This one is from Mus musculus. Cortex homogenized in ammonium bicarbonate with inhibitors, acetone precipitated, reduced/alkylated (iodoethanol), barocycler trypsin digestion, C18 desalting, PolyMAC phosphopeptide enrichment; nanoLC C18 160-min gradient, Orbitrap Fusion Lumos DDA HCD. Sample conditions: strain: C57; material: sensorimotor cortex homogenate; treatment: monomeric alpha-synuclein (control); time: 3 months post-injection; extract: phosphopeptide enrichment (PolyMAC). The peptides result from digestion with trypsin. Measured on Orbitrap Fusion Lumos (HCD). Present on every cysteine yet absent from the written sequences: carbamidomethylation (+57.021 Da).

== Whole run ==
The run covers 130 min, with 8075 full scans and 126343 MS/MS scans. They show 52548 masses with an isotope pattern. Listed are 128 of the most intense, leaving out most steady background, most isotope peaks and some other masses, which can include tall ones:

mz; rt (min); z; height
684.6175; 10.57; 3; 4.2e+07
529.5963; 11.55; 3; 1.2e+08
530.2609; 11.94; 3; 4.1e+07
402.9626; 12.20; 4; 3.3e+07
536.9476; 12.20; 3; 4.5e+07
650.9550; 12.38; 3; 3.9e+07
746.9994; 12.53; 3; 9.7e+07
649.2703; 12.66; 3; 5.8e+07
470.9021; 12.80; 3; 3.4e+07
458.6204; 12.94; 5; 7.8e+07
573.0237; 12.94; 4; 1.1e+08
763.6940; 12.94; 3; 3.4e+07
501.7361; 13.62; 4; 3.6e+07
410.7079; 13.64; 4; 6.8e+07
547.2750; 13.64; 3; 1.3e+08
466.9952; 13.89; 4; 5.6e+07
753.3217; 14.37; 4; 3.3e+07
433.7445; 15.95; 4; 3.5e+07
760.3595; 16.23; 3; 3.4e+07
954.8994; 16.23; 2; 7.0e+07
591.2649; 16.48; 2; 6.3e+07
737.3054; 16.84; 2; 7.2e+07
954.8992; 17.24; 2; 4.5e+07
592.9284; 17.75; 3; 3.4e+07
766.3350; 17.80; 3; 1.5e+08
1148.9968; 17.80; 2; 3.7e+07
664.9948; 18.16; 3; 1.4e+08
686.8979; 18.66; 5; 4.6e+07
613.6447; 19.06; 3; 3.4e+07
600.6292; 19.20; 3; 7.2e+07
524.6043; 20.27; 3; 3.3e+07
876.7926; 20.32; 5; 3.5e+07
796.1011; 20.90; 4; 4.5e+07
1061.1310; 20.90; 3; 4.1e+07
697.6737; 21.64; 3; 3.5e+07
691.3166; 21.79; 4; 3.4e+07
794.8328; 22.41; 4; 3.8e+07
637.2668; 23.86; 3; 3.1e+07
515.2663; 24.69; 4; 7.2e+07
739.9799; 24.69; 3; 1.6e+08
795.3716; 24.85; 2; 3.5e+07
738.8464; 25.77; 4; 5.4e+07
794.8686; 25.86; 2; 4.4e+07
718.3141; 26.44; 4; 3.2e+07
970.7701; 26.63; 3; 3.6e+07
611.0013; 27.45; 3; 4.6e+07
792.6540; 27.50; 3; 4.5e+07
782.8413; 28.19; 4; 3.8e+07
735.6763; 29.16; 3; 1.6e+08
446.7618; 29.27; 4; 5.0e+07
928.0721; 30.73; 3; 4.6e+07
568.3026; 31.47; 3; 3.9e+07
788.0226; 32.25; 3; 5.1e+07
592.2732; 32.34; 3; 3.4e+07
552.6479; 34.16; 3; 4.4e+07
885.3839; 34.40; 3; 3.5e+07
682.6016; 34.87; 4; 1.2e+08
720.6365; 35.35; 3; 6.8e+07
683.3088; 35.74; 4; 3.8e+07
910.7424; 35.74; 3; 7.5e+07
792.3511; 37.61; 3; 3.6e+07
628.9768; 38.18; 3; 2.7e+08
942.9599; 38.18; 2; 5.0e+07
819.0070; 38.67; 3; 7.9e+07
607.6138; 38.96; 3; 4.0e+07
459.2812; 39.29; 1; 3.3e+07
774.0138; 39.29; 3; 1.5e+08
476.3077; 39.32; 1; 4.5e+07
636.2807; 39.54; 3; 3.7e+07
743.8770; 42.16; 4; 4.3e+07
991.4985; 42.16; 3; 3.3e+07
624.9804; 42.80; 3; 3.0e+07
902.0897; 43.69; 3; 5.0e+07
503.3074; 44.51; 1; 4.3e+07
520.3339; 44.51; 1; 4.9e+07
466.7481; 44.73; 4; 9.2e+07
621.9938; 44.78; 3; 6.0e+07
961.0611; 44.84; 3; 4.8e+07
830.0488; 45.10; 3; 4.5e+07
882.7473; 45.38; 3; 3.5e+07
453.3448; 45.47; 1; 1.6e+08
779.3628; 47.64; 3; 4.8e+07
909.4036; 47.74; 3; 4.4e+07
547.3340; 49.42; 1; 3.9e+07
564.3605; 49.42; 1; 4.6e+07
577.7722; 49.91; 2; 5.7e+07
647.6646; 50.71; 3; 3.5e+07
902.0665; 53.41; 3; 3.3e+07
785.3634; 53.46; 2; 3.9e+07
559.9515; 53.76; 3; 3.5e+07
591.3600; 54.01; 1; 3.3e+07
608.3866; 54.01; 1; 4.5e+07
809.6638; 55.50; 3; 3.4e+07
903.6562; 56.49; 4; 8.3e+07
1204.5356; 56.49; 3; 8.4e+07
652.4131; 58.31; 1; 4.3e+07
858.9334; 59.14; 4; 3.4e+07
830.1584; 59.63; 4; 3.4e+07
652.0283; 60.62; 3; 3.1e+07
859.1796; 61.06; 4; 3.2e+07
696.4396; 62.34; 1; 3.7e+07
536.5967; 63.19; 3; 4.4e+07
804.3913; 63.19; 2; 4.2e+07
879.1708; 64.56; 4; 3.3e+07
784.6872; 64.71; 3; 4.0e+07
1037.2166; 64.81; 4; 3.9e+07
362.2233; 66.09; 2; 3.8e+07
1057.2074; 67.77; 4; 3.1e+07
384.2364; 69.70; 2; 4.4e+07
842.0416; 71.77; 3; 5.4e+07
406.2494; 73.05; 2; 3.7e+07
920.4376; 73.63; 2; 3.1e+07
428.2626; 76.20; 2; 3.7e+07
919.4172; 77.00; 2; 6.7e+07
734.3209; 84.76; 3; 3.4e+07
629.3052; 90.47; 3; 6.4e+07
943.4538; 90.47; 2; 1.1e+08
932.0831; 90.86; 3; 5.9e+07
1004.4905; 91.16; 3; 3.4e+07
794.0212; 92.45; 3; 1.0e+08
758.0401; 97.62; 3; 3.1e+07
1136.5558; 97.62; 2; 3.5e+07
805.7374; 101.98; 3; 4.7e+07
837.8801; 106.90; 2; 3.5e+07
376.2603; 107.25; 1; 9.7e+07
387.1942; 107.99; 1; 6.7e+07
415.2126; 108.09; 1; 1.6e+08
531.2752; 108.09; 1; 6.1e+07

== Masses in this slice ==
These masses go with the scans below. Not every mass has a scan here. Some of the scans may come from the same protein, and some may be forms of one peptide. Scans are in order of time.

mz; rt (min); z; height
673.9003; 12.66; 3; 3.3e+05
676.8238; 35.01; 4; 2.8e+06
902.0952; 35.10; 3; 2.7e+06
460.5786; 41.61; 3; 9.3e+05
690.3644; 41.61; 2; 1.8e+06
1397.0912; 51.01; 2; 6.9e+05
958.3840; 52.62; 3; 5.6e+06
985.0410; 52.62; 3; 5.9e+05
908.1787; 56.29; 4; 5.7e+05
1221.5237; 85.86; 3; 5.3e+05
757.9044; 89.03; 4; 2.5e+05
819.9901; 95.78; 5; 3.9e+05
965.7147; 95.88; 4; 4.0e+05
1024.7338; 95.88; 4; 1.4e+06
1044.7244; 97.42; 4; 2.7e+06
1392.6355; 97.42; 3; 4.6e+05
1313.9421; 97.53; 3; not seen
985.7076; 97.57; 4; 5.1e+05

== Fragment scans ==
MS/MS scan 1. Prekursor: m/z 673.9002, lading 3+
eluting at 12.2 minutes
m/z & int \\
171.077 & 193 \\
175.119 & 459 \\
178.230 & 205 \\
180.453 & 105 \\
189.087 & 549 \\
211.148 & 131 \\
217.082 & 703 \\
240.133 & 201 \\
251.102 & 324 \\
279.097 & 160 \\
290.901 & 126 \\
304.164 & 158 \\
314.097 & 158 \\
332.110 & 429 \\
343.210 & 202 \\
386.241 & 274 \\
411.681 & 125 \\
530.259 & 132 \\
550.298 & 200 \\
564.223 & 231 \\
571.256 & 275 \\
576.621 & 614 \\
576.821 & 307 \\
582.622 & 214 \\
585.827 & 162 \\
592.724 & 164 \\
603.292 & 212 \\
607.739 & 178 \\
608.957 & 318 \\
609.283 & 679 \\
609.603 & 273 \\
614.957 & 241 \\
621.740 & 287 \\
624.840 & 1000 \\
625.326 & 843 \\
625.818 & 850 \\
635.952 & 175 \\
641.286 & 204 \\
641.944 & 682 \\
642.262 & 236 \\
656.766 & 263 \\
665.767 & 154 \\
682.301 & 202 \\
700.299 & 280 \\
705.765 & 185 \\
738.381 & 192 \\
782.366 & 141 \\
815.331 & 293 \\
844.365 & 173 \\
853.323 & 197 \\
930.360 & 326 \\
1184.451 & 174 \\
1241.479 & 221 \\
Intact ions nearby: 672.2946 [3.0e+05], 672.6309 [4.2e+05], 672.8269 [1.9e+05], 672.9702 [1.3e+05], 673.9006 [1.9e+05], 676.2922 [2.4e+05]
Candidate: SEDYDAGGS[Phospho]QDDEGSHDR (prob. 99%)
Fragment annotation:
m/z 217.082: b2
m/z 189.087: a2
m/z 175.119: y1
m/z 332.110: b3
m/z 930.360: y8
m/z 815.331: y7
m/z 700.299: y6
m/z 571.256: y5
m/z 656.766: y13-H3PO4++
m/z 564.223: y10-H3PO4++
m/z 1241.479: y12-H3PO4
m/z 682.301: y6-H2O
m/z 853.323: y16-H3PO4++
m/z 1184.451: y11-H3PO4
m/z 592.724: y11-H3PO4++
m/z 314.097: b3-H2O

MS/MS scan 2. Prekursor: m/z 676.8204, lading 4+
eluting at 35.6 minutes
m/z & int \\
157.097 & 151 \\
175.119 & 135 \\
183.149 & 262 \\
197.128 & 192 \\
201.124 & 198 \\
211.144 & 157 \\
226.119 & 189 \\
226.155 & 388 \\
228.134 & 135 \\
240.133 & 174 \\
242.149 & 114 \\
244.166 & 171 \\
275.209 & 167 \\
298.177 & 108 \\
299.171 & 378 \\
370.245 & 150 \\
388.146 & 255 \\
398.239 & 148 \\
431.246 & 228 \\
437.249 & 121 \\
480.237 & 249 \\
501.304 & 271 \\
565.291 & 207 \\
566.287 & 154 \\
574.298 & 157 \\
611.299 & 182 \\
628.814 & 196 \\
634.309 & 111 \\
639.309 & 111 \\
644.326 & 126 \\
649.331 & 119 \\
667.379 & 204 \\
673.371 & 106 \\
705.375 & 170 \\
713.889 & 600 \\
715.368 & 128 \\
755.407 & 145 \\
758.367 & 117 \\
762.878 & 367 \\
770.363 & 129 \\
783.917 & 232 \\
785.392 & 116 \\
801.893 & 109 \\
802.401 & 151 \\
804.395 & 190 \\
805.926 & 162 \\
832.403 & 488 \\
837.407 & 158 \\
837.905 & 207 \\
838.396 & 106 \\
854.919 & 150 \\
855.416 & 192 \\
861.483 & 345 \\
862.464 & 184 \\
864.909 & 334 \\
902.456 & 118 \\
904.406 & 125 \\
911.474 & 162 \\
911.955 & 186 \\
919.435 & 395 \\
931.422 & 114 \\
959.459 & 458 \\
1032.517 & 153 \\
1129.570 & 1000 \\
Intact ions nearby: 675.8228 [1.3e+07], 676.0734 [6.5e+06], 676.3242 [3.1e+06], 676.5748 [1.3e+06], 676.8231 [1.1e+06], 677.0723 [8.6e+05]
Candidate: AAVGVTGNDITT[Phospho]PPNKEPPPS[Phospho]PEKK (prob. 85%)
Fragment annotation:
m/z 713.889: y13-H3PO4++
m/z 959.459: y8
m/z 299.171: b4
m/z 762.878: y13++
m/z 861.483: y8-H3PO4
m/z 864.909: b17-NH3++
m/z 501.304: y4
m/z 388.146: internal-TGND
m/z 480.237: y8++
m/z 431.246: y8-H3PO4++
m/z 667.379: y6-H3PO4
m/z 855.416: y15-H3PO4++ M+1
m/z 804.395: y14-H3PO4++
m/z 275.209: y2
m/z 911.474: y16-H3PO4++
m/z 370.245: a5
m/z 854.919: y15-H3PO4++
m/z 398.239: b5
m/z 228.134: internal-AVG
m/z 437.249: internal-PPNK
m/z 785.392: b9
m/z 242.149: b3

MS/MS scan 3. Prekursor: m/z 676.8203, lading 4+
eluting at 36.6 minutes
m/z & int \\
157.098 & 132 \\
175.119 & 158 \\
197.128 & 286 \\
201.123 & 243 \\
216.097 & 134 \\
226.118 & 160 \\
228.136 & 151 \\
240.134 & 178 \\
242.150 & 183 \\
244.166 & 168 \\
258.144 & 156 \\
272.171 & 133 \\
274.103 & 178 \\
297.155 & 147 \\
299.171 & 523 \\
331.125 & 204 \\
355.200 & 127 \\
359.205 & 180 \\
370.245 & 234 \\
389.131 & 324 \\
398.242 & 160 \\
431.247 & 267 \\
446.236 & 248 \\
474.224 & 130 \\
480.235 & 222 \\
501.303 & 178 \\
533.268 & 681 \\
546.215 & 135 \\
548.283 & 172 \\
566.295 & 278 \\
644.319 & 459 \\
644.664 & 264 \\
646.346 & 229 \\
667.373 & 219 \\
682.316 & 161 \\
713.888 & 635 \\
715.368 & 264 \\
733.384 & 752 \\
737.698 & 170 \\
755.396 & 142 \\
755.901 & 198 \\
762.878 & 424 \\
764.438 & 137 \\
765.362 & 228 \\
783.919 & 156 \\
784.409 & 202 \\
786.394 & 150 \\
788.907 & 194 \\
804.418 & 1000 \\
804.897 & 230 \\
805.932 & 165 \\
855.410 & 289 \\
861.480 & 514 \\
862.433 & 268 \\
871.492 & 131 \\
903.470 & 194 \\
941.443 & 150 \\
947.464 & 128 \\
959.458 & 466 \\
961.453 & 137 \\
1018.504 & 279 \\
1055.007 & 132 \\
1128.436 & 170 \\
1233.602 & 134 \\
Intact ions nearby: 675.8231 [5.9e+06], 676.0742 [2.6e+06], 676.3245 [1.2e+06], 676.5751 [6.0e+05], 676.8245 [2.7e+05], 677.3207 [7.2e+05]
The same precursor as scan 2. Recurring here: scan 2's b3, b4, b5, y4, y8, y8++ and y13++.
Candidate: AAVGVTGNDITT[Phospho]PPNKEPPPS[Phospho]PEKK (prob. 55%) / AAVGVTGNDIT[Phospho]TPPNKEPPPS[Phospho]PEKK (prob. 15%) / AAVGVT[Phospho]GNDITTPPNKEPPPS[Phospho]PEKK (prob. 15%)
Fragment annotation (first sequence):
m/z 713.888: y13-H3PO4++
m/z 299.171: b4
m/z 861.480: y8-H3PO4
m/z 959.458: y8
m/z 762.878: y13++
m/z 566.295: internal-PPNKE
m/z 431.247: y8-H3PO4++
m/z 370.245: a5
m/z 765.362: y6
m/z 480.235: y8++
m/z 667.373: y6-H3PO4
m/z 242.150: b3
m/z 501.303: y4
m/z 240.134: internal-GVT-H2O
m/z 398.242: b5
m/z 258.144: internal-GVT
m/z 228.136: internal-AVG
m/z 941.443: y8-H2O
m/z 764.438: y7-H3PO4
m/z 961.453: b19-H2O++
m/z 355.200: internal-KEP

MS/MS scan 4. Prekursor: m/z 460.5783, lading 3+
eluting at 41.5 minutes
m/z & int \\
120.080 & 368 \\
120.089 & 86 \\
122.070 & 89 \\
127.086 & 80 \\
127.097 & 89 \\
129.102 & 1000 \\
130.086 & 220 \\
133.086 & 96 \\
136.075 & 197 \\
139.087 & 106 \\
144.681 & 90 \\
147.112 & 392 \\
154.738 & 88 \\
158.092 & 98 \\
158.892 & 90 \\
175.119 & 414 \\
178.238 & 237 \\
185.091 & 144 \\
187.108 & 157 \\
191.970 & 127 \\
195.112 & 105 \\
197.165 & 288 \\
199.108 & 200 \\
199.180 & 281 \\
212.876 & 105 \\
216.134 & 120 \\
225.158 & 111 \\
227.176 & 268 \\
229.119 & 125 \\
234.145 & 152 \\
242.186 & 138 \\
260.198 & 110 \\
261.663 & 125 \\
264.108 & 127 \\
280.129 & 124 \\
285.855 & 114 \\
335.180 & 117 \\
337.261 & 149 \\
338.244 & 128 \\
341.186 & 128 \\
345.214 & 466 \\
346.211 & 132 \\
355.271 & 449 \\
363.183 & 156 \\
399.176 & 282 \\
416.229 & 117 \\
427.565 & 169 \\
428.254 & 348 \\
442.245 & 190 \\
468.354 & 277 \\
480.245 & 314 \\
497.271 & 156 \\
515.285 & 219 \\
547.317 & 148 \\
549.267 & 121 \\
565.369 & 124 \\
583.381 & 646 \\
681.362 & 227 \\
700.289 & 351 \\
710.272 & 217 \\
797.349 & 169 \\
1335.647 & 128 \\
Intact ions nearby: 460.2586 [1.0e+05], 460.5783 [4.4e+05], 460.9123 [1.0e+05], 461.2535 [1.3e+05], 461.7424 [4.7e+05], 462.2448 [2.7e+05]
Candidate: KLLLDPSST[Phospho]PTK (prob. 90%) / KLLLDPSS[Phospho]TPTK (prob. 5%)
Fragment annotation (first sequence):
m/z 129.102: y1-H2O
m/z 583.381: b5
m/z 345.214: y3
m/z 355.271: b3
m/z 147.112: y1
m/z 700.289: y6
m/z 428.254: y4-H3PO4
m/z 399.176: y7++
m/z 468.354: b4
m/z 130.086: y1-NH3
m/z 515.285: y5-H3PO4
m/z 797.349: y7
m/z 337.261: b3-H2O
m/z 242.186: b2
m/z 338.244: b3-NH3
m/z 565.369: b5-H2O
m/z 225.158: b2-NH3

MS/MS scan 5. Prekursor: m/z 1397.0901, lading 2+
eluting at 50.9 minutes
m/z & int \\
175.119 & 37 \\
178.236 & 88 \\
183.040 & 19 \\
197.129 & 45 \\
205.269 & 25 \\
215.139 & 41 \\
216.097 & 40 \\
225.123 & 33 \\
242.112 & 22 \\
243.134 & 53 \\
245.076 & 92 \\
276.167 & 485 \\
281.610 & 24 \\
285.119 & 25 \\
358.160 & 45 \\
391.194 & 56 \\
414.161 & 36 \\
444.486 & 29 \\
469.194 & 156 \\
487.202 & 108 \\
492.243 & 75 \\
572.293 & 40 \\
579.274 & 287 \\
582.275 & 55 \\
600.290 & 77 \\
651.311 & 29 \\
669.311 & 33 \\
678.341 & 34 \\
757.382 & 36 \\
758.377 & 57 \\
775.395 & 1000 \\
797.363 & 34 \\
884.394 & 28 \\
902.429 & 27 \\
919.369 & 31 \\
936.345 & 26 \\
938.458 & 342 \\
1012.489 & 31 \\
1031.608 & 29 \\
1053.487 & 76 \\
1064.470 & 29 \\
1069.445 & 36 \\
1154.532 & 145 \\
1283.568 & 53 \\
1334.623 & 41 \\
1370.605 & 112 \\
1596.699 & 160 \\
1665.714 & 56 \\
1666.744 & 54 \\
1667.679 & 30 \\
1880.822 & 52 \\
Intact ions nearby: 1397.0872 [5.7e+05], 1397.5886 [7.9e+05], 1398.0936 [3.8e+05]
Candidate: EIEDLSQSQS[Phospho]PESETDYPVSTDTR (prob. 95%)
Fragment annotation:
m/z 775.395: y7
m/z 276.167: y2
m/z 938.458: y8
m/z 579.274: y5
m/z 1596.699: y14
m/z 469.194: b4-H2O
m/z 1154.532: y10
m/z 1370.605: y12
m/z 487.202: b4
m/z 245.076: internal-ED
m/z 600.290: b5
m/z 1053.487: y9
m/z 492.243: y4
m/z 758.377: y7-NH3
m/z 1665.714: y15-H3PO4
m/z 391.194: y3
m/z 582.275: b5-H2O
m/z 1283.568: y11
m/z 243.134: b2
m/z 1880.822: y17-H3PO4
m/z 197.129: internal-PV
m/z 358.160: internal-IED
m/z 215.139: a2
m/z 216.097: internal-SQ
m/z 572.293: a5
m/z 175.119: y1
m/z 757.382: y7-H2O
m/z 678.341: y6
m/z 797.363: b7-H2O
m/z 225.123: b2-H2O
m/z 669.311: b6-H2O
m/z 884.394: b8-H2O

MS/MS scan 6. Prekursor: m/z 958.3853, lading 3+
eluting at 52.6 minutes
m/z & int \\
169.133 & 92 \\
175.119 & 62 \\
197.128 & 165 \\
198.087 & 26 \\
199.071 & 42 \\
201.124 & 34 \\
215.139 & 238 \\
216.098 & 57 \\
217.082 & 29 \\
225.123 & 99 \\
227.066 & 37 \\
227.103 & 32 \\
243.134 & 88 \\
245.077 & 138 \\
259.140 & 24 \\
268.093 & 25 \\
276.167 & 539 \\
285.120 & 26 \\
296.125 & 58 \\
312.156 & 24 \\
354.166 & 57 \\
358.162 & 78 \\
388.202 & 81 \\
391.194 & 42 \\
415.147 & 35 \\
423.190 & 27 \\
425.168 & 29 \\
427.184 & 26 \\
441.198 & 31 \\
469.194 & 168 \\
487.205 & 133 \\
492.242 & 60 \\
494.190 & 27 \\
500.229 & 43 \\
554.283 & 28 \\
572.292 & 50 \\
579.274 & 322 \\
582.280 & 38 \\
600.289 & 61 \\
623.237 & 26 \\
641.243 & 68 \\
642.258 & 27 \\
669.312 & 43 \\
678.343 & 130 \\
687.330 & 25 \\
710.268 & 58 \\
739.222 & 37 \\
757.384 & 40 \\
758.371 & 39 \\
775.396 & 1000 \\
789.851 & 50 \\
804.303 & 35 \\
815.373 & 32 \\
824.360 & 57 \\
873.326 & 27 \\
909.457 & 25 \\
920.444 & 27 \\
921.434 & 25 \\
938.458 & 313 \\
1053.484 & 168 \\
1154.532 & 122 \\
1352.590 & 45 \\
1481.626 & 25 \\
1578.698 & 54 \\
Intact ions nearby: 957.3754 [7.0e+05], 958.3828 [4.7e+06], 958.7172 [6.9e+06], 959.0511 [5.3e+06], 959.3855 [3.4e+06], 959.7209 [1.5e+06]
Against scan 5, the neutral mass is about 79.97 Da heavier. The peaks in common include that scan's y3, y4, y5, y6, y7, y8, y9 and y10.
Candidate: EIEDLSQSQS[Phospho]PES[Phospho]ETDYPVSTDTR (prob. 70%) / EIEDLSQS[Phospho]QSPES[Phospho]ETDYPVSTDTR (prob. 25%)
Fragment annotation (first sequence):
m/z 775.396: y7
m/z 276.167: y2
m/z 579.274: y5
m/z 938.458: y8
m/z 215.139: a2
m/z 1053.484: y9
m/z 469.194: b4-H2O
m/z 197.128: internal-PV
m/z 245.077: internal-ED
m/z 487.205: b4
m/z 678.343: y6
m/z 1154.532: y10
m/z 225.123: b2-H2O
m/z 169.133: internal-PV-CO
m/z 243.134: b2
m/z 388.202: y7++
m/z 358.162: internal-IED
m/z 175.119: y1
m/z 600.289: b5
m/z 492.242: y4
m/z 216.098: internal-SQ
m/z 354.166: b3-H2O
m/z 1578.698: y14-H3PO4
m/z 572.292: a5
m/z 789.851: y14-H3PO4++
m/z 1352.590: y12-H3PO4
m/z 669.312: b6-H2O
m/z 199.071: internal-TD-H2O
m/z 391.194: y3
m/z 757.384: y7-H2O
m/z 758.371: y7-NH3
m/z 582.280: b5-H2O
m/z 227.066: internal-ED-H2O
m/z 739.222: internal-PES[Phospho]ETD
m/z 201.124: internal-LS
m/z 815.373: b7
m/z 227.103: internal-PE
m/z 217.082: internal-TD
m/z 920.444: y8-H2O
m/z 198.087: internal-SQ-H2O
m/z 921.434: y8-NH3
m/z 259.140: y2-NH3

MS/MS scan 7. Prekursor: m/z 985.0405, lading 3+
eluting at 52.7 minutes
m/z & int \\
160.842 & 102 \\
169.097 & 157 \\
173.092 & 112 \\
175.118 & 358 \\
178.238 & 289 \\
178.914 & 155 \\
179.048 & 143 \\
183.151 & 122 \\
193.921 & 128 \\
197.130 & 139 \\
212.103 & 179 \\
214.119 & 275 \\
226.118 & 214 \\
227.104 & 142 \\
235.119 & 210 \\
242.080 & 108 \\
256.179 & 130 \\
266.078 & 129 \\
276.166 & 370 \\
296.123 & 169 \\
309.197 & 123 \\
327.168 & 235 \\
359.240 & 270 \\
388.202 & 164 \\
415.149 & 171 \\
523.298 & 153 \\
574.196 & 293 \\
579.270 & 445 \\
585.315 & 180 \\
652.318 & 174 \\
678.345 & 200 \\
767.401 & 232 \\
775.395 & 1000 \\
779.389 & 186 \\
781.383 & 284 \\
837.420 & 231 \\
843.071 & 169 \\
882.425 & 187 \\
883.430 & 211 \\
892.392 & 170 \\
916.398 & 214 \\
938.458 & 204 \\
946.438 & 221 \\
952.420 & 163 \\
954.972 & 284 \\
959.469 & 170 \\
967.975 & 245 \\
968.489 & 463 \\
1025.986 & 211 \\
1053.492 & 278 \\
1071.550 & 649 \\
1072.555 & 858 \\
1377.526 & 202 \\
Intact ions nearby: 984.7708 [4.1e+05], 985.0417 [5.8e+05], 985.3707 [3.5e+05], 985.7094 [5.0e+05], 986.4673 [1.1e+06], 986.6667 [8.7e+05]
Candidate: EIEDLS[Phospho]QSQS[Phospho]PES[Phospho]ETDYPVSTDTR (prob. 25%) / EIEDLS[Phospho]QSQS[Phospho]PESET[Phospho]DYPVSTDTR (prob. 20%) / EIEDLS[Phospho]QS[Phospho]QS[Phospho]PESETDYPVSTDTR (prob. 10%) / EIEDLSQS[Phospho]QS[Phospho]PES[Phospho]ETDYPVSTDTR (prob. 5%)
Fragment annotation (first sequence):
m/z 775.395: y7
m/z 579.270: y5
m/z 276.166: y2
m/z 175.118: y1
m/z 1053.492: y9
m/z 938.458: y8
m/z 678.345: y6
m/z 388.202: y7++

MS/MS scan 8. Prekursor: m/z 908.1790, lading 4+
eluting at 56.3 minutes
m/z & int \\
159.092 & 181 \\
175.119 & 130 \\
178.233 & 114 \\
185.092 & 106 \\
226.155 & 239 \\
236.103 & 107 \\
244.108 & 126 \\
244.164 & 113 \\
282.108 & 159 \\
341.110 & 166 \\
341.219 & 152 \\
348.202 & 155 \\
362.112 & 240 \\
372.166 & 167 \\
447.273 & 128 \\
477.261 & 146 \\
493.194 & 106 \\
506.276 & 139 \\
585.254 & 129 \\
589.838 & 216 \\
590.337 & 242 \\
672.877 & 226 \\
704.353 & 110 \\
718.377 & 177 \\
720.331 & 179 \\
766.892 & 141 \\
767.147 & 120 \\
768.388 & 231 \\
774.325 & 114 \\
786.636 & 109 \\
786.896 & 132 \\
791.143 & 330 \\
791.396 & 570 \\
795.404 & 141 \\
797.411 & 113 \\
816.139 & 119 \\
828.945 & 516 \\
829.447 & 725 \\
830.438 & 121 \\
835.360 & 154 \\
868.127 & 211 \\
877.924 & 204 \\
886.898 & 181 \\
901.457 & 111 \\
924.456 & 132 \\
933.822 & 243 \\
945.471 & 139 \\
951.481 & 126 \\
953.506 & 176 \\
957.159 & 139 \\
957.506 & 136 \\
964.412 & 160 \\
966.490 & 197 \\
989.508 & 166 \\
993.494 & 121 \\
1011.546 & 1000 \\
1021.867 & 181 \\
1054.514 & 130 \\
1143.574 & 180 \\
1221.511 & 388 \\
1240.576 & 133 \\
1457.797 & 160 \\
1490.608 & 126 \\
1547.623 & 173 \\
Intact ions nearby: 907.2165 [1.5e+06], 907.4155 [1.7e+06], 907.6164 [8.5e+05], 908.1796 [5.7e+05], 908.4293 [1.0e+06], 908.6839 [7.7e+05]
Candidate: WGQPPS[Phospho]PTPVPRPPDADPNTPS[Phospho]PKPLEGRPER (prob. 55%) / WGQPPSPT[Phospho]PVPRPPDADPNTPS[Phospho]PKPLEGRPER (prob. 30%)
Fragment annotation (first sequence):
m/z 829.447: y15-H3PO4++ M+1
m/z 828.945: y15-H3PO4++
m/z 590.337: y10++ M+1
m/z 672.877: y12-H3PO4++
m/z 589.838: y10++
m/z 877.924: y15++
m/z 966.490: y26+++
m/z 159.092: imm. W
m/z 953.506: y8
m/z 372.166: b3
m/z 477.261: y8++
m/z 175.119: y1
m/z 1054.514: y28+++
m/z 244.108: b2

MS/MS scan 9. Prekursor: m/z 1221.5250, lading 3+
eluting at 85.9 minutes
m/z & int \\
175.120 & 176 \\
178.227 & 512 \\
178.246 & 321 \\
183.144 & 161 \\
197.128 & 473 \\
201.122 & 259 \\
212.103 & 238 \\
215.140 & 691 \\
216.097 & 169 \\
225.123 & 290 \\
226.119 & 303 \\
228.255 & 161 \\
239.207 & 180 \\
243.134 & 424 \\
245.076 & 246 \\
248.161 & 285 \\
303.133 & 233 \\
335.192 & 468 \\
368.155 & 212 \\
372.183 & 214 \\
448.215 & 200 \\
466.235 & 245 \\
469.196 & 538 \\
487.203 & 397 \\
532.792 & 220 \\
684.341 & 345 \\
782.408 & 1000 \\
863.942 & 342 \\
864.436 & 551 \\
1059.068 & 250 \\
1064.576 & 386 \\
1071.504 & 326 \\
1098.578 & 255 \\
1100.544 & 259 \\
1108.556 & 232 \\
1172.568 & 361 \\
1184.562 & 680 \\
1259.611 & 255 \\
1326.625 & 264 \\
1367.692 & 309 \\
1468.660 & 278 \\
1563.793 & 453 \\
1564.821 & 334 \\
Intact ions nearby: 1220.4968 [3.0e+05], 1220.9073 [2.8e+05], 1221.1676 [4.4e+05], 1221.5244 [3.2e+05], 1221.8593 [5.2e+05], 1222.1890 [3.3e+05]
Candidate: EIEDLS[Phospho]QSQS[Phospho]PESETDYPVSTDTRDLLMSTK at M+1 (prob. 25%) / EIEDLSQS[Phospho]QS[Phospho]PESETDYPVSTDTRDLLMSTK at M+1 (prob. 20%) / EIEDLSQSQS[Phospho]PES[Phospho]ETDYPVSTDTRDLLMSTK at M+1 (prob. 15%) / EIEDLSQSQS[Phospho]PESET[Phospho]DYPVSTDTRDLLMSTK at M+1 (prob. 5%)
Fragment annotation (first sequence):
m/z 782.408: y14++
m/z 215.140: a2
m/z 1184.562: y21-NH3++
m/z 864.436: y15++ M+1
m/z 469.196: b4-H2O
m/z 197.128: internal-PV
m/z 335.192: y3
m/z 1563.793: y14
m/z 243.134: b2
m/z 487.203: b4
m/z 1064.576: y9
m/z 684.341: y12++
m/z 863.942: y15++
m/z 1071.504: y19-NH3++
m/z 1367.692: y12
m/z 225.123: b2-H2O
m/z 248.161: y2
m/z 245.076: internal-ED
m/z 466.235: y4
m/z 532.792: y9++
m/z 372.183: b3
m/z 448.215: y4-H2O
m/z 216.097: internal-QS

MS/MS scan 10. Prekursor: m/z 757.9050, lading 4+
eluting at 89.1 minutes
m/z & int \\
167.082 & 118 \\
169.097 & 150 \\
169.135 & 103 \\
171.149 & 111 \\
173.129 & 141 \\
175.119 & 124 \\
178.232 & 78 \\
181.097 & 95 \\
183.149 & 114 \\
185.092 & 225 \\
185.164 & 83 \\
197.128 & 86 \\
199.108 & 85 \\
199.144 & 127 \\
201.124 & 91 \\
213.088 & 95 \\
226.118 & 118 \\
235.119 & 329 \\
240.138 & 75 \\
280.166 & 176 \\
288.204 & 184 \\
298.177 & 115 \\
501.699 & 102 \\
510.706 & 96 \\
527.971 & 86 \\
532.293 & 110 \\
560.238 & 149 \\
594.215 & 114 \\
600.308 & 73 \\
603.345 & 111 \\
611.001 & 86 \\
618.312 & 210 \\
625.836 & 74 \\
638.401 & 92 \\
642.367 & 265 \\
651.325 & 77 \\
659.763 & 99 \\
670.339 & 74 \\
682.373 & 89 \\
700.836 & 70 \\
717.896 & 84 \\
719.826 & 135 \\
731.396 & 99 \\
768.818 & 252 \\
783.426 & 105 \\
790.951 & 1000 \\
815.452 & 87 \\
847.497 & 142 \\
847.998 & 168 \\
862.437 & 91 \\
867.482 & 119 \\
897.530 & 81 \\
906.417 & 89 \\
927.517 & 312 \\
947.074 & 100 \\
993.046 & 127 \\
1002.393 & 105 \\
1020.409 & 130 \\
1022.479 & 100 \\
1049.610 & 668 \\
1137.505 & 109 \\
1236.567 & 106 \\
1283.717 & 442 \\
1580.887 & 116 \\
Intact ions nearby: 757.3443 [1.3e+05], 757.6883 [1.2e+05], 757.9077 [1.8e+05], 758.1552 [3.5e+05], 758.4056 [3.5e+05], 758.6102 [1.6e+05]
Candidate: QEINS[Phospho]PTSTVVVIPSIPHPSLNHGLLAK (prob. 75%) / QEINSPTS[Phospho]TVVVIPSIPHPSLNHGLLAK (prob. 5%) / QEINSPT[Phospho]STVVVIPSIPHPSLNHGLLAK (prob. 5%)
Fragment annotation (first sequence):
m/z 790.951: y15++
m/z 1049.610: y10
m/z 1283.717: y12
m/z 642.367: y12++
m/z 280.166: internal-IPS-H2O
m/z 847.998: y16++ M+1
m/z 847.497: y16++
m/z 1020.409: b9-H2O
m/z 1580.887: y15
m/z 298.177: internal-IPS
m/z 532.293: internal-PSIPH
m/z 1137.505: b10
m/z 1236.567: b11
m/z 638.401: y6
m/z 862.437: b24+++
m/z 201.124: y2-NH3

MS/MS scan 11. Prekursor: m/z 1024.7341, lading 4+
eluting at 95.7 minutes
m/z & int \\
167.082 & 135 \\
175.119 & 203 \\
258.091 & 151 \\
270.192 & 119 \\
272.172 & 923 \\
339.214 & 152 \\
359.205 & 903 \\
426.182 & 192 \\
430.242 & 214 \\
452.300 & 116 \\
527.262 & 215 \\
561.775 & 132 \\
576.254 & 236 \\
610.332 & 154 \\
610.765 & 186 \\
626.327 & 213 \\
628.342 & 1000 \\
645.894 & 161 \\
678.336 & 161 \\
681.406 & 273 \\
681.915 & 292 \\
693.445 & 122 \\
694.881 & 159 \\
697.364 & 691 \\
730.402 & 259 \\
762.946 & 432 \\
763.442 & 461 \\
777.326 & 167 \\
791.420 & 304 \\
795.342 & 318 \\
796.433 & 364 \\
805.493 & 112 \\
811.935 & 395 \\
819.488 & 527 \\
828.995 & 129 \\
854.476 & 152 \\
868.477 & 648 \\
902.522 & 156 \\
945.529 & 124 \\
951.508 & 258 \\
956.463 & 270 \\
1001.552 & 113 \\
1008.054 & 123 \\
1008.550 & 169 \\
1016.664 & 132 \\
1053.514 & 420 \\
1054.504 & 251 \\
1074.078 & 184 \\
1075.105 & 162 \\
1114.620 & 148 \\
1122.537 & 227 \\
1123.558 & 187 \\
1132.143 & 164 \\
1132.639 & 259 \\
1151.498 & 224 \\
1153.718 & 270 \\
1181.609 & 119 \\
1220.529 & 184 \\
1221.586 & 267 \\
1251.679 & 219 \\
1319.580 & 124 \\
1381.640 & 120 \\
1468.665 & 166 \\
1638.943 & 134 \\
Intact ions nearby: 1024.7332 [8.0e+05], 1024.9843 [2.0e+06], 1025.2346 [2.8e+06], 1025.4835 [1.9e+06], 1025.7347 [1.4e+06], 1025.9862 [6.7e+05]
Candidate: RLS[Phospho]LQLPILHHAYLPSIGGVDASCVS[Phospho]PCVS[Phospho]PTASPR (prob. 95%)
Fragment annotation:
m/z 628.342: y6
m/z 272.172: y2
m/z 359.205: y3
m/z 697.364: y7-H3PO4
m/z 868.477: b14++
m/z 819.488: b14-H3PO4++
m/z 763.442: b13-H3PO4++ M+1
m/z 762.946: b13-H3PO4++
m/z 1053.514: y10-H3PO4
m/z 811.935: b13++
m/z 796.433: y8-H3PO4
m/z 795.342: y7
m/z 791.420: b6
m/z 681.406: b12-H3PO4++
m/z 956.463: y9-H3PO4
m/z 1153.718: b10-H3PO4
m/z 730.402: b12++
m/z 1132.639: b21-H3PO4++ M+1
m/z 951.508: b16-H2O++
m/z 576.254: y10++
m/z 1151.498: y10
m/z 1251.679: b10
m/z 527.262: y10-H3PO4++
m/z 430.242: y4
m/z 175.119: y1
m/z 610.765: y11-H3PO4++
m/z 1074.078: b19++
m/z 1220.529: y11-H3PO4
m/z 1008.550: b17-NH3++
m/z 777.326: y7-H2O
m/z 1132.143: b21-H3PO4++
m/z 645.894: b11-H3PO4++
m/z 678.336: b5
m/z 694.881: b11++
m/z 610.332: y6-H2O
m/z 339.214: b3-H3PO4
m/z 258.091: internal-PC
m/z 1016.664: b9-H3PO4
m/z 1319.580: y12-H3PO4
m/z 1008.054: b17-H2O++
m/z 693.445: b6-H3PO4
m/z 270.192: b2
m/z 452.300: b4-H3PO4
m/z 1001.552: b8

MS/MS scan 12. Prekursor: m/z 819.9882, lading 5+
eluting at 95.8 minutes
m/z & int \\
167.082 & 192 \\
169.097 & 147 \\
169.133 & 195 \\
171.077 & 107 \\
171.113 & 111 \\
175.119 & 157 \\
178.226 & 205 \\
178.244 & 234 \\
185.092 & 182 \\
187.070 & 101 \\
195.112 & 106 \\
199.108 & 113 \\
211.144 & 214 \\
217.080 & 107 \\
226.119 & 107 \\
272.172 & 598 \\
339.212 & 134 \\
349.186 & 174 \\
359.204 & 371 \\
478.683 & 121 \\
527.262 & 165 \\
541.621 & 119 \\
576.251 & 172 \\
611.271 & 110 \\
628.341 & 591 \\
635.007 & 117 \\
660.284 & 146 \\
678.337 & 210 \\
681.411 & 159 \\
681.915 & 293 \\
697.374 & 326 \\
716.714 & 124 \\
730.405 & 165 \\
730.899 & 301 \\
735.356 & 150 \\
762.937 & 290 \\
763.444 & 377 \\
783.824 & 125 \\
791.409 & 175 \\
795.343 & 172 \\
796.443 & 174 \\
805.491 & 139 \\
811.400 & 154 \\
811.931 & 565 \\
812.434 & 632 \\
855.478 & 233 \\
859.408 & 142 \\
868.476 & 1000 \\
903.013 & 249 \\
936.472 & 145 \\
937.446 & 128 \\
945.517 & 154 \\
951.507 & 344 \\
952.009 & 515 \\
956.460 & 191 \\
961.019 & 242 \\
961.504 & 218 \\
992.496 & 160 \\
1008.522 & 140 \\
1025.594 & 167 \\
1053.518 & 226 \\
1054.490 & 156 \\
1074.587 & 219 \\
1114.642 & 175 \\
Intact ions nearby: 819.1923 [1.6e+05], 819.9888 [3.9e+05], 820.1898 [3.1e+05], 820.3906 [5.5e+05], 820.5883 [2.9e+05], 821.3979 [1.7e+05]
The same neutral mass as scan 11, at another charge and at about the same time. The peaks in common include that scan's b13++, b14++, y1, y2, y3, y6, y7 and y10++.
Candidate: RLS[Phospho]LQLPILHHAYLPSIGGVDASCVS[Phospho]PCVS[Phospho]PTASPR (prob. 75%) / RLS[Phospho]LQLPILHHAYLPS[Phospho]IGGVDASCVSPCVS[Phospho]PTASPR (prob. 10%) / RLS[Phospho]LQLPILHHAYLPSIGGVDAS[Phospho]CVSPCVS[Phospho]PTASPR (prob. 10%)
Fragment annotation (first sequence):
m/z 868.476: b14++
m/z 812.434: b13++ M+1
m/z 272.172: y2
m/z 628.341: y6
m/z 811.931: b13++
m/z 952.009: b16-NH3++
m/z 763.444: b13-H3PO4++ M+1
m/z 359.204: y3
m/z 951.507: b16-H2O++
m/z 697.374: b18+++
m/z 762.937: b13-H3PO4++
m/z 1053.518: y10-H3PO4
m/z 211.144: internal-LP
m/z 678.337: b5
m/z 167.082: internal-PS-H2O
m/z 956.460: y9-H3PO4
m/z 185.092: internal-PS
m/z 791.409: b6
m/z 1114.642: b9
m/z 349.186: y7-H3PO4++
m/z 796.443: y8-H3PO4
m/z 576.251: y10++
m/z 795.343: y7
m/z 527.262: y10-H3PO4++
m/z 730.405: b12++
m/z 681.411: b12-H3PO4++
m/z 175.119: y1
m/z 660.284: y12-H3PO4++
m/z 339.212: b3-H3PO4
m/z 783.824: y14-H3PO4++
m/z 541.621: b13+++
m/z 199.108: internal-PT
m/z 171.113: internal-IG
m/z 187.070: internal-DA

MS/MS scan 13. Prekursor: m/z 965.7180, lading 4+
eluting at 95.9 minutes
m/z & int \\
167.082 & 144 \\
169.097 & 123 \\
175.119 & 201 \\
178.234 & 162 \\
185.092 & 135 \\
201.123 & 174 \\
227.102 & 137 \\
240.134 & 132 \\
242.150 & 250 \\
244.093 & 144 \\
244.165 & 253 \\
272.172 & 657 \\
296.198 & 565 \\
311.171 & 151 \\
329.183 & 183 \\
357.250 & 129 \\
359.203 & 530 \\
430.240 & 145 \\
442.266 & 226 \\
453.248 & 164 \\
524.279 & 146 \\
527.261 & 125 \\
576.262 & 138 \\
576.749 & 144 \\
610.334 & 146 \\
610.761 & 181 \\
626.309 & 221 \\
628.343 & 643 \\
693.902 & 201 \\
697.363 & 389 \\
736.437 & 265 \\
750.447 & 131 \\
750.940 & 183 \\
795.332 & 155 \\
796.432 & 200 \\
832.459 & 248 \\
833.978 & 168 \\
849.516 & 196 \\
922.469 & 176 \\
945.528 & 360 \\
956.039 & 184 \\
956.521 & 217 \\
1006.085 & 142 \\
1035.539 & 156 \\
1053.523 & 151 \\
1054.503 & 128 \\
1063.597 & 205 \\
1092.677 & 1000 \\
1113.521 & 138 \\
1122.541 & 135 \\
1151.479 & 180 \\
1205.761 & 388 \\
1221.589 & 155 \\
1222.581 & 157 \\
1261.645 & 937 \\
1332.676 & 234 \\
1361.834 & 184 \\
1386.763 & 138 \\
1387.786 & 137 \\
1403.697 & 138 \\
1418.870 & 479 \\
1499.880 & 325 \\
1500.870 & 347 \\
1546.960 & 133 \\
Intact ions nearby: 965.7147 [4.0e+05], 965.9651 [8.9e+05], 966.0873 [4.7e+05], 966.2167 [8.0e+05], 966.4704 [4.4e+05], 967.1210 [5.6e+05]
Relative to scan 11, the neutral mass is about 236.06 Da lighter. Shared peaks include that scan's y1, y2, y3, y4, y6, y7 and y10. Moved by the same mass, divided by the ion's charge: that scan's b5 to 442.266 (b4 here), b13++ to 693.902 (b12++ here), b14++ to 750.447 (b13++ here), b19++ to 956.039 (b18++ here).
Candidate: LSLQLPILHHAYLPSIGGVDASCVS[Phospho]PCVS[Phospho]PTASPR (prob. 85%)
Fragment annotation:
m/z 272.172: y2
m/z 628.343: y6
m/z 296.198: b3-H2O
m/z 359.203: y3
m/z 697.363: y7-H3PO4
m/z 1499.880: b13
m/z 442.266: b4
m/z 175.119: y1
m/z 693.902: b12++
m/z 796.432: y8-H3PO4
m/z 956.039: b18++
m/z 329.183: internal-SLQ
m/z 610.761: y11-H3PO4++
m/z 1151.479: y10
m/z 201.123: b2
m/z 833.978: b15-NH3++
m/z 795.332: y7
m/z 1053.523: y10-H3PO4
m/z 311.171: internal-SLQ-H2O
m/z 610.334: y6-H2O
m/z 430.240: y4
m/z 1403.697: b26++
m/z 1386.763: b12
m/z 750.447: b13++
m/z 527.261: y10-H3PO4++
Likely also present: VTIAQGGVLPNIQAVLLPK, charge 2, m/z 966.09; its peaks: y2 244.165, y3 357.250, y10 1092.677, y11 1205.761, y14 1418.870

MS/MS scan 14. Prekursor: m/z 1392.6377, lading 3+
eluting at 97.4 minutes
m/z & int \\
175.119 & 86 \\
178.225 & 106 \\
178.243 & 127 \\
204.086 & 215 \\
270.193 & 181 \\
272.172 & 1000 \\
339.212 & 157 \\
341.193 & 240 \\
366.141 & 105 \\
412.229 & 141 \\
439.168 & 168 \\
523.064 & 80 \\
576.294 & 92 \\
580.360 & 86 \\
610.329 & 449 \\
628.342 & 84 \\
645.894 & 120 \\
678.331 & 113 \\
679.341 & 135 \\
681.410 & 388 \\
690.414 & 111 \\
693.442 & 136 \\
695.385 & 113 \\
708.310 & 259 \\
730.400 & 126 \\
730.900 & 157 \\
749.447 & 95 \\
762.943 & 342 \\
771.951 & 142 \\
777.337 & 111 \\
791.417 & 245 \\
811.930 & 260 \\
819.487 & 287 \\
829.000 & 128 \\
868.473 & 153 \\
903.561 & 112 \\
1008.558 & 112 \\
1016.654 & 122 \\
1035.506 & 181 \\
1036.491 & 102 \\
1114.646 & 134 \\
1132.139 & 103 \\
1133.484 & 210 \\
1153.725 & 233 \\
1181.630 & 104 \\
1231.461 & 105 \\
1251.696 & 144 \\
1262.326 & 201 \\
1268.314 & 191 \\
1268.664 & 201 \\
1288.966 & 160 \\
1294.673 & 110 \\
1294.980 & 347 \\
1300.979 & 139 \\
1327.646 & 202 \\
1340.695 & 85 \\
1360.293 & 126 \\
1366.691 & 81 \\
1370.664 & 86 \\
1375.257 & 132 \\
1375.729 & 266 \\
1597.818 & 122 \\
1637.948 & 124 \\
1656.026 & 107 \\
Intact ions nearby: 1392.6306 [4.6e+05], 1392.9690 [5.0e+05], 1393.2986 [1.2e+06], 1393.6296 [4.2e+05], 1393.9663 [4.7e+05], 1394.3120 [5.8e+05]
Relative to scan 11, this peptide measures about 79.98 Da heavier. Recurring here: that scan's b5, b6, b10, b12++, b13++, b14++, y1 and y2. Shifted by that mass: scan 11's y6 to 708.310, y10 to 1231.461.
Candidate: RLS[Phospho]LQLPILHHAYLPSIGGVDASCVS[Phospho]PCVS[Phospho]PTAS[Phospho]PR (prob. 85%) / RLS[Phospho]LQLPILHHAYLPSIGGVDAS[Phospho]CVSPCVS[Phospho]PTAS[Phospho]PR (prob. 15%)
Fragment annotation (first sequence):
m/z 272.172: y2
m/z 610.329: y6-H3PO4
m/z 681.410: b12-H3PO4++
m/z 762.943: b13-H3PO4++
m/z 819.487: b14-H3PO4++
m/z 811.930: b13++
m/z 708.310: y6
m/z 791.417: b6
m/z 341.193: y3-H3PO4
m/z 1153.725: b10-H3PO4
m/z 1133.484: y10-H3PO4
m/z 270.193: b2
m/z 439.168: y3
m/z 730.900: b12++ M+1
m/z 339.212: b3-H3PO4
m/z 868.473: b14++
m/z 1251.696: b10
m/z 412.229: y4-H3PO4
m/z 693.442: b6-H3PO4
m/z 1114.646: b9
m/z 730.400: b12++
m/z 1637.948: b14-H3PO4
m/z 1016.654: b9-H3PO4
m/z 645.894: b11-H3PO4++
m/z 678.331: b5
m/z 1008.558: b17-NH3++
m/z 777.337: y7-H3PO4
m/z 1231.461: y10
m/z 1132.139: b21-H3PO4++
m/z 175.119: y1
m/z 580.360: b5-H3PO4

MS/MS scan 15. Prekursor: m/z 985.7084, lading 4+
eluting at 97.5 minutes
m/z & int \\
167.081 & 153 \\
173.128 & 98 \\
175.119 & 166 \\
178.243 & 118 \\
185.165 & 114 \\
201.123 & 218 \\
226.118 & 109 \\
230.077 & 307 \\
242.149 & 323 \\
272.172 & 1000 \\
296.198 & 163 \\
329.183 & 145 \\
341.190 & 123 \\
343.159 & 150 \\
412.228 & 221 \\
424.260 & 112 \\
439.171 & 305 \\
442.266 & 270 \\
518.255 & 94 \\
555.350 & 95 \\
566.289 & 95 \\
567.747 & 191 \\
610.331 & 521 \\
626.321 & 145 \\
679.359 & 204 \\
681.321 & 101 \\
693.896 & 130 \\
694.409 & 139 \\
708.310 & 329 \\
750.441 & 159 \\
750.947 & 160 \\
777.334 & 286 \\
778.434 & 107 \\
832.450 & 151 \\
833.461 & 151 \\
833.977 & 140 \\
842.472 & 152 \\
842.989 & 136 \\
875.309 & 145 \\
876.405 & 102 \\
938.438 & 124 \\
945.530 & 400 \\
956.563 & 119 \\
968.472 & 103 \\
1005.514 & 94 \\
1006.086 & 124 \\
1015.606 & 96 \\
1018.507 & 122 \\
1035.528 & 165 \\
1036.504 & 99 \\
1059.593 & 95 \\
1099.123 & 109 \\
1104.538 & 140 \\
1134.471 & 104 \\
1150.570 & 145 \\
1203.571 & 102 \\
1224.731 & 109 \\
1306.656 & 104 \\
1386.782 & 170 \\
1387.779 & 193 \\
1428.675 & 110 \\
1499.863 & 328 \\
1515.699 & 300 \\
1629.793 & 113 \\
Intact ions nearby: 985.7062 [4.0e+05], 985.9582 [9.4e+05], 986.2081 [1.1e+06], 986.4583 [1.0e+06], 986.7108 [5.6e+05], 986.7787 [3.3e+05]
Against scan 13, this peptide measures about 79.96 Da heavier. Shared peaks include scan 13's b2, b4, b12, b12++, b13, b13++, y1 and y2. Moved by the same mass: that scan's y3 to 439.171, y6 to 708.310, y7 to 875.309.
Candidate: LSLQLPILHHAYLPSIGGVDASCVS[Phospho]PCVS[Phospho]PTAS[Phospho]PR (prob. 70%) / LSLQLPILHHAYLPSIGGVDAS[Phospho]CVSPCVS[Phospho]PTAS[Phospho]PR (prob. 5%)
Fragment annotation (first sequence):
m/z 272.172: y2
m/z 610.331: y6-H3PO4
m/z 708.310: y6
m/z 1499.863: b13
m/z 242.149: internal-LQ
m/z 439.171: y3
m/z 777.334: y7-H3PO4
m/z 442.266: b4
m/z 412.228: y4-H3PO4
m/z 201.123: b2
m/z 1387.779: b12 M+1
m/z 1386.782: b12
m/z 175.119: y1
m/z 296.198: b3-H2O
m/z 750.947: b13++ M+1
m/z 750.441: b13++
m/z 842.472: b15++
m/z 343.159: internal-GVDA
m/z 329.183: internal-SLQ
m/z 875.309: y7
m/z 833.977: b15-NH3++
m/z 693.896: b12++
m/z 341.190: y3-H3PO4
m/z 424.260: b4-H2O
m/z 876.405: y8-H3PO4
m/z 173.128: a2
m/z 555.350: b5

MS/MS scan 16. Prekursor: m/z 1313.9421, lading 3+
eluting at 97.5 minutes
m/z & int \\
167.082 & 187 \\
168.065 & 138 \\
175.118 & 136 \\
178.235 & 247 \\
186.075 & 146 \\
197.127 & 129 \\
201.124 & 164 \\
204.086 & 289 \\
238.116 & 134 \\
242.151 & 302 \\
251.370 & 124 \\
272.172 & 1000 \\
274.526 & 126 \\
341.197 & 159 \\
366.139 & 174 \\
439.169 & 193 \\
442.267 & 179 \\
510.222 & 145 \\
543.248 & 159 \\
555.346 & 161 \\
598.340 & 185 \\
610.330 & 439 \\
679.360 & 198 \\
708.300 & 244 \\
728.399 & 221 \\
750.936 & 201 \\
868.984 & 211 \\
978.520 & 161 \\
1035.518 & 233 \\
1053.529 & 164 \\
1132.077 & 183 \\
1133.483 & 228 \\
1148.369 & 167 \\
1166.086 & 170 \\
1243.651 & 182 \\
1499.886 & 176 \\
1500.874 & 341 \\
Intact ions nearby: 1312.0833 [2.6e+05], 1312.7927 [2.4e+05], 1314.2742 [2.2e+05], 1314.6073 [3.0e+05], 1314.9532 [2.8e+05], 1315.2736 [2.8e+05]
Compared with scan 13, this peptide measures about 79.96 Da heavier. Shared peaks include that scan's b2, b4, b13, y1 and y2. Shifted by that mass: that scan's y3 to 439.169, y6 to 708.300.
Candidate: LSLQLPILHHAYLPSIGGVDASCVS[Phospho]PCVS[Phospho]PTAS[Phospho]PR (prob. 55%) / LSLQLPILHHAYLPSIGGVDAS[Phospho]CVSPCVS[Phospho]PTAS[Phospho]PR (prob. 10%) / LSLQLPILHHAYLPS[Phospho]IGGVDASCVSPCVS[Phospho]PTAS[Phospho]PR (prob. 10%)
Fragment annotation (first sequence):
m/z 272.172: y2
m/z 610.330: y6-H3PO4
m/z 708.300: y6
m/z 1133.483: y10-H3PO4
m/z 439.169: y3
m/z 442.267: b4
m/z 1499.886: b13
m/z 201.124: b2
m/z 555.346: b5
m/z 341.197: y3-H3PO4
m/z 175.118: y1

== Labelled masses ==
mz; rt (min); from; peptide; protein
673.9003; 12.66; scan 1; SEDYDAGGS[Phospho]QDDEGSHDR; Btbd8
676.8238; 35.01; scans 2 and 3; AAVGVTGNDITT[Phospho]PPNKEPPPS[Phospho]PEKK; Map4
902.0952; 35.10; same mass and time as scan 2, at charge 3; AAVGVTGNDITT[Phospho]PPNKEPPPS[Phospho]PEKK; Map4
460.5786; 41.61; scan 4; KLLLDPSST[Phospho]PTK (site uncertain); Lamtor1
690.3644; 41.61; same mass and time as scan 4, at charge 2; KLLLDPSST[Phospho]PTK (site uncertain); Lamtor1
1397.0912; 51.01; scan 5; EIEDLSQSQS[Phospho]PESETDYPVSTDTR; Nbea
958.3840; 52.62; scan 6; EIEDLSQSQS[Phospho]PES[Phospho]ETDYPVSTDTR (site uncertain); Nbea
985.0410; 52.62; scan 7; EIEDLS[Phospho]QSQS[Phospho]PES[Phospho]ETDYPVSTDTR (only a guess); Nbea, if the peptide is right
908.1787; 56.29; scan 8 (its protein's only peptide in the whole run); WGQPPS[Phospho]PTPVPRPPDADPNTPS[Phospho]PKPLEGRPER (site uncertain); Chd4 (rests on one peptide)
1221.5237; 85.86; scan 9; EIEDLS[Phospho]QSQS[Phospho]PESETDYPVSTDTRDLLMSTK at M+1 (only a guess); Nbea, if the peptide is right
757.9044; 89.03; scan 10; QEINS[Phospho]PTSTVVVIPSIPHPSLNHGLLAK (site uncertain); Nbea
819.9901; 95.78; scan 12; RLS[Phospho]LQLPILHHAYLPSIGGVDASCVS[Phospho]PCVS[Phospho]PTASPR (site uncertain); Gabbr2
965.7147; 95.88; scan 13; LSLQLPILHHAYLPSIGGVDASCVS[Phospho]PCVS[Phospho]PTASPR; Gabbr2
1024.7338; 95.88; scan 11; RLS[Phospho]LQLPILHHAYLPSIGGVDASCVS[Phospho]PCVS[Phospho]PTASPR; Gabbr2
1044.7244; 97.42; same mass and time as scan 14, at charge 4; RLS[Phospho]LQLPILHHAYLPSIGGVDASCVS[Phospho]PCVS[Phospho]PTAS[Phospho]PR (site uncertain); Gabbr2
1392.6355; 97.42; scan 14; RLS[Phospho]LQLPILHHAYLPSIGGVDASCVS[Phospho]PCVS[Phospho]PTAS[Phospho]PR (site uncertain); Gabbr2
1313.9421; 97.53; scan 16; LSLQLPILHHAYLPSIGGVDASCVS[Phospho]PCVS[Phospho]PTAS[Phospho]PR (uncertain); Gabbr2, if the peptide is right
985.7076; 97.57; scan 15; LSLQLPILHHAYLPSIGGVDASCVS[Phospho]PCVS[Phospho]PTAS[Phospho]PR (uncertain); Gabbr2, if the peptide is right

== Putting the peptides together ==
- Scans 5, 6 and 10: 2 peptides of Neurobeachin (Nbea, Q9EPN1). These scans cover residues 992-1015 and 1592-1619 of its 2936 residues. Scans 7 and 9 may belong here too.
- Scans 11, 12, 13 and 14: 2 peptides of Gamma-aminobutyric acid type B receptor subunit 2 (Gabbr2, Q80T41). These scans cover residues 890-925 of its 940 residues. Scans 15 and 16 may belong here too.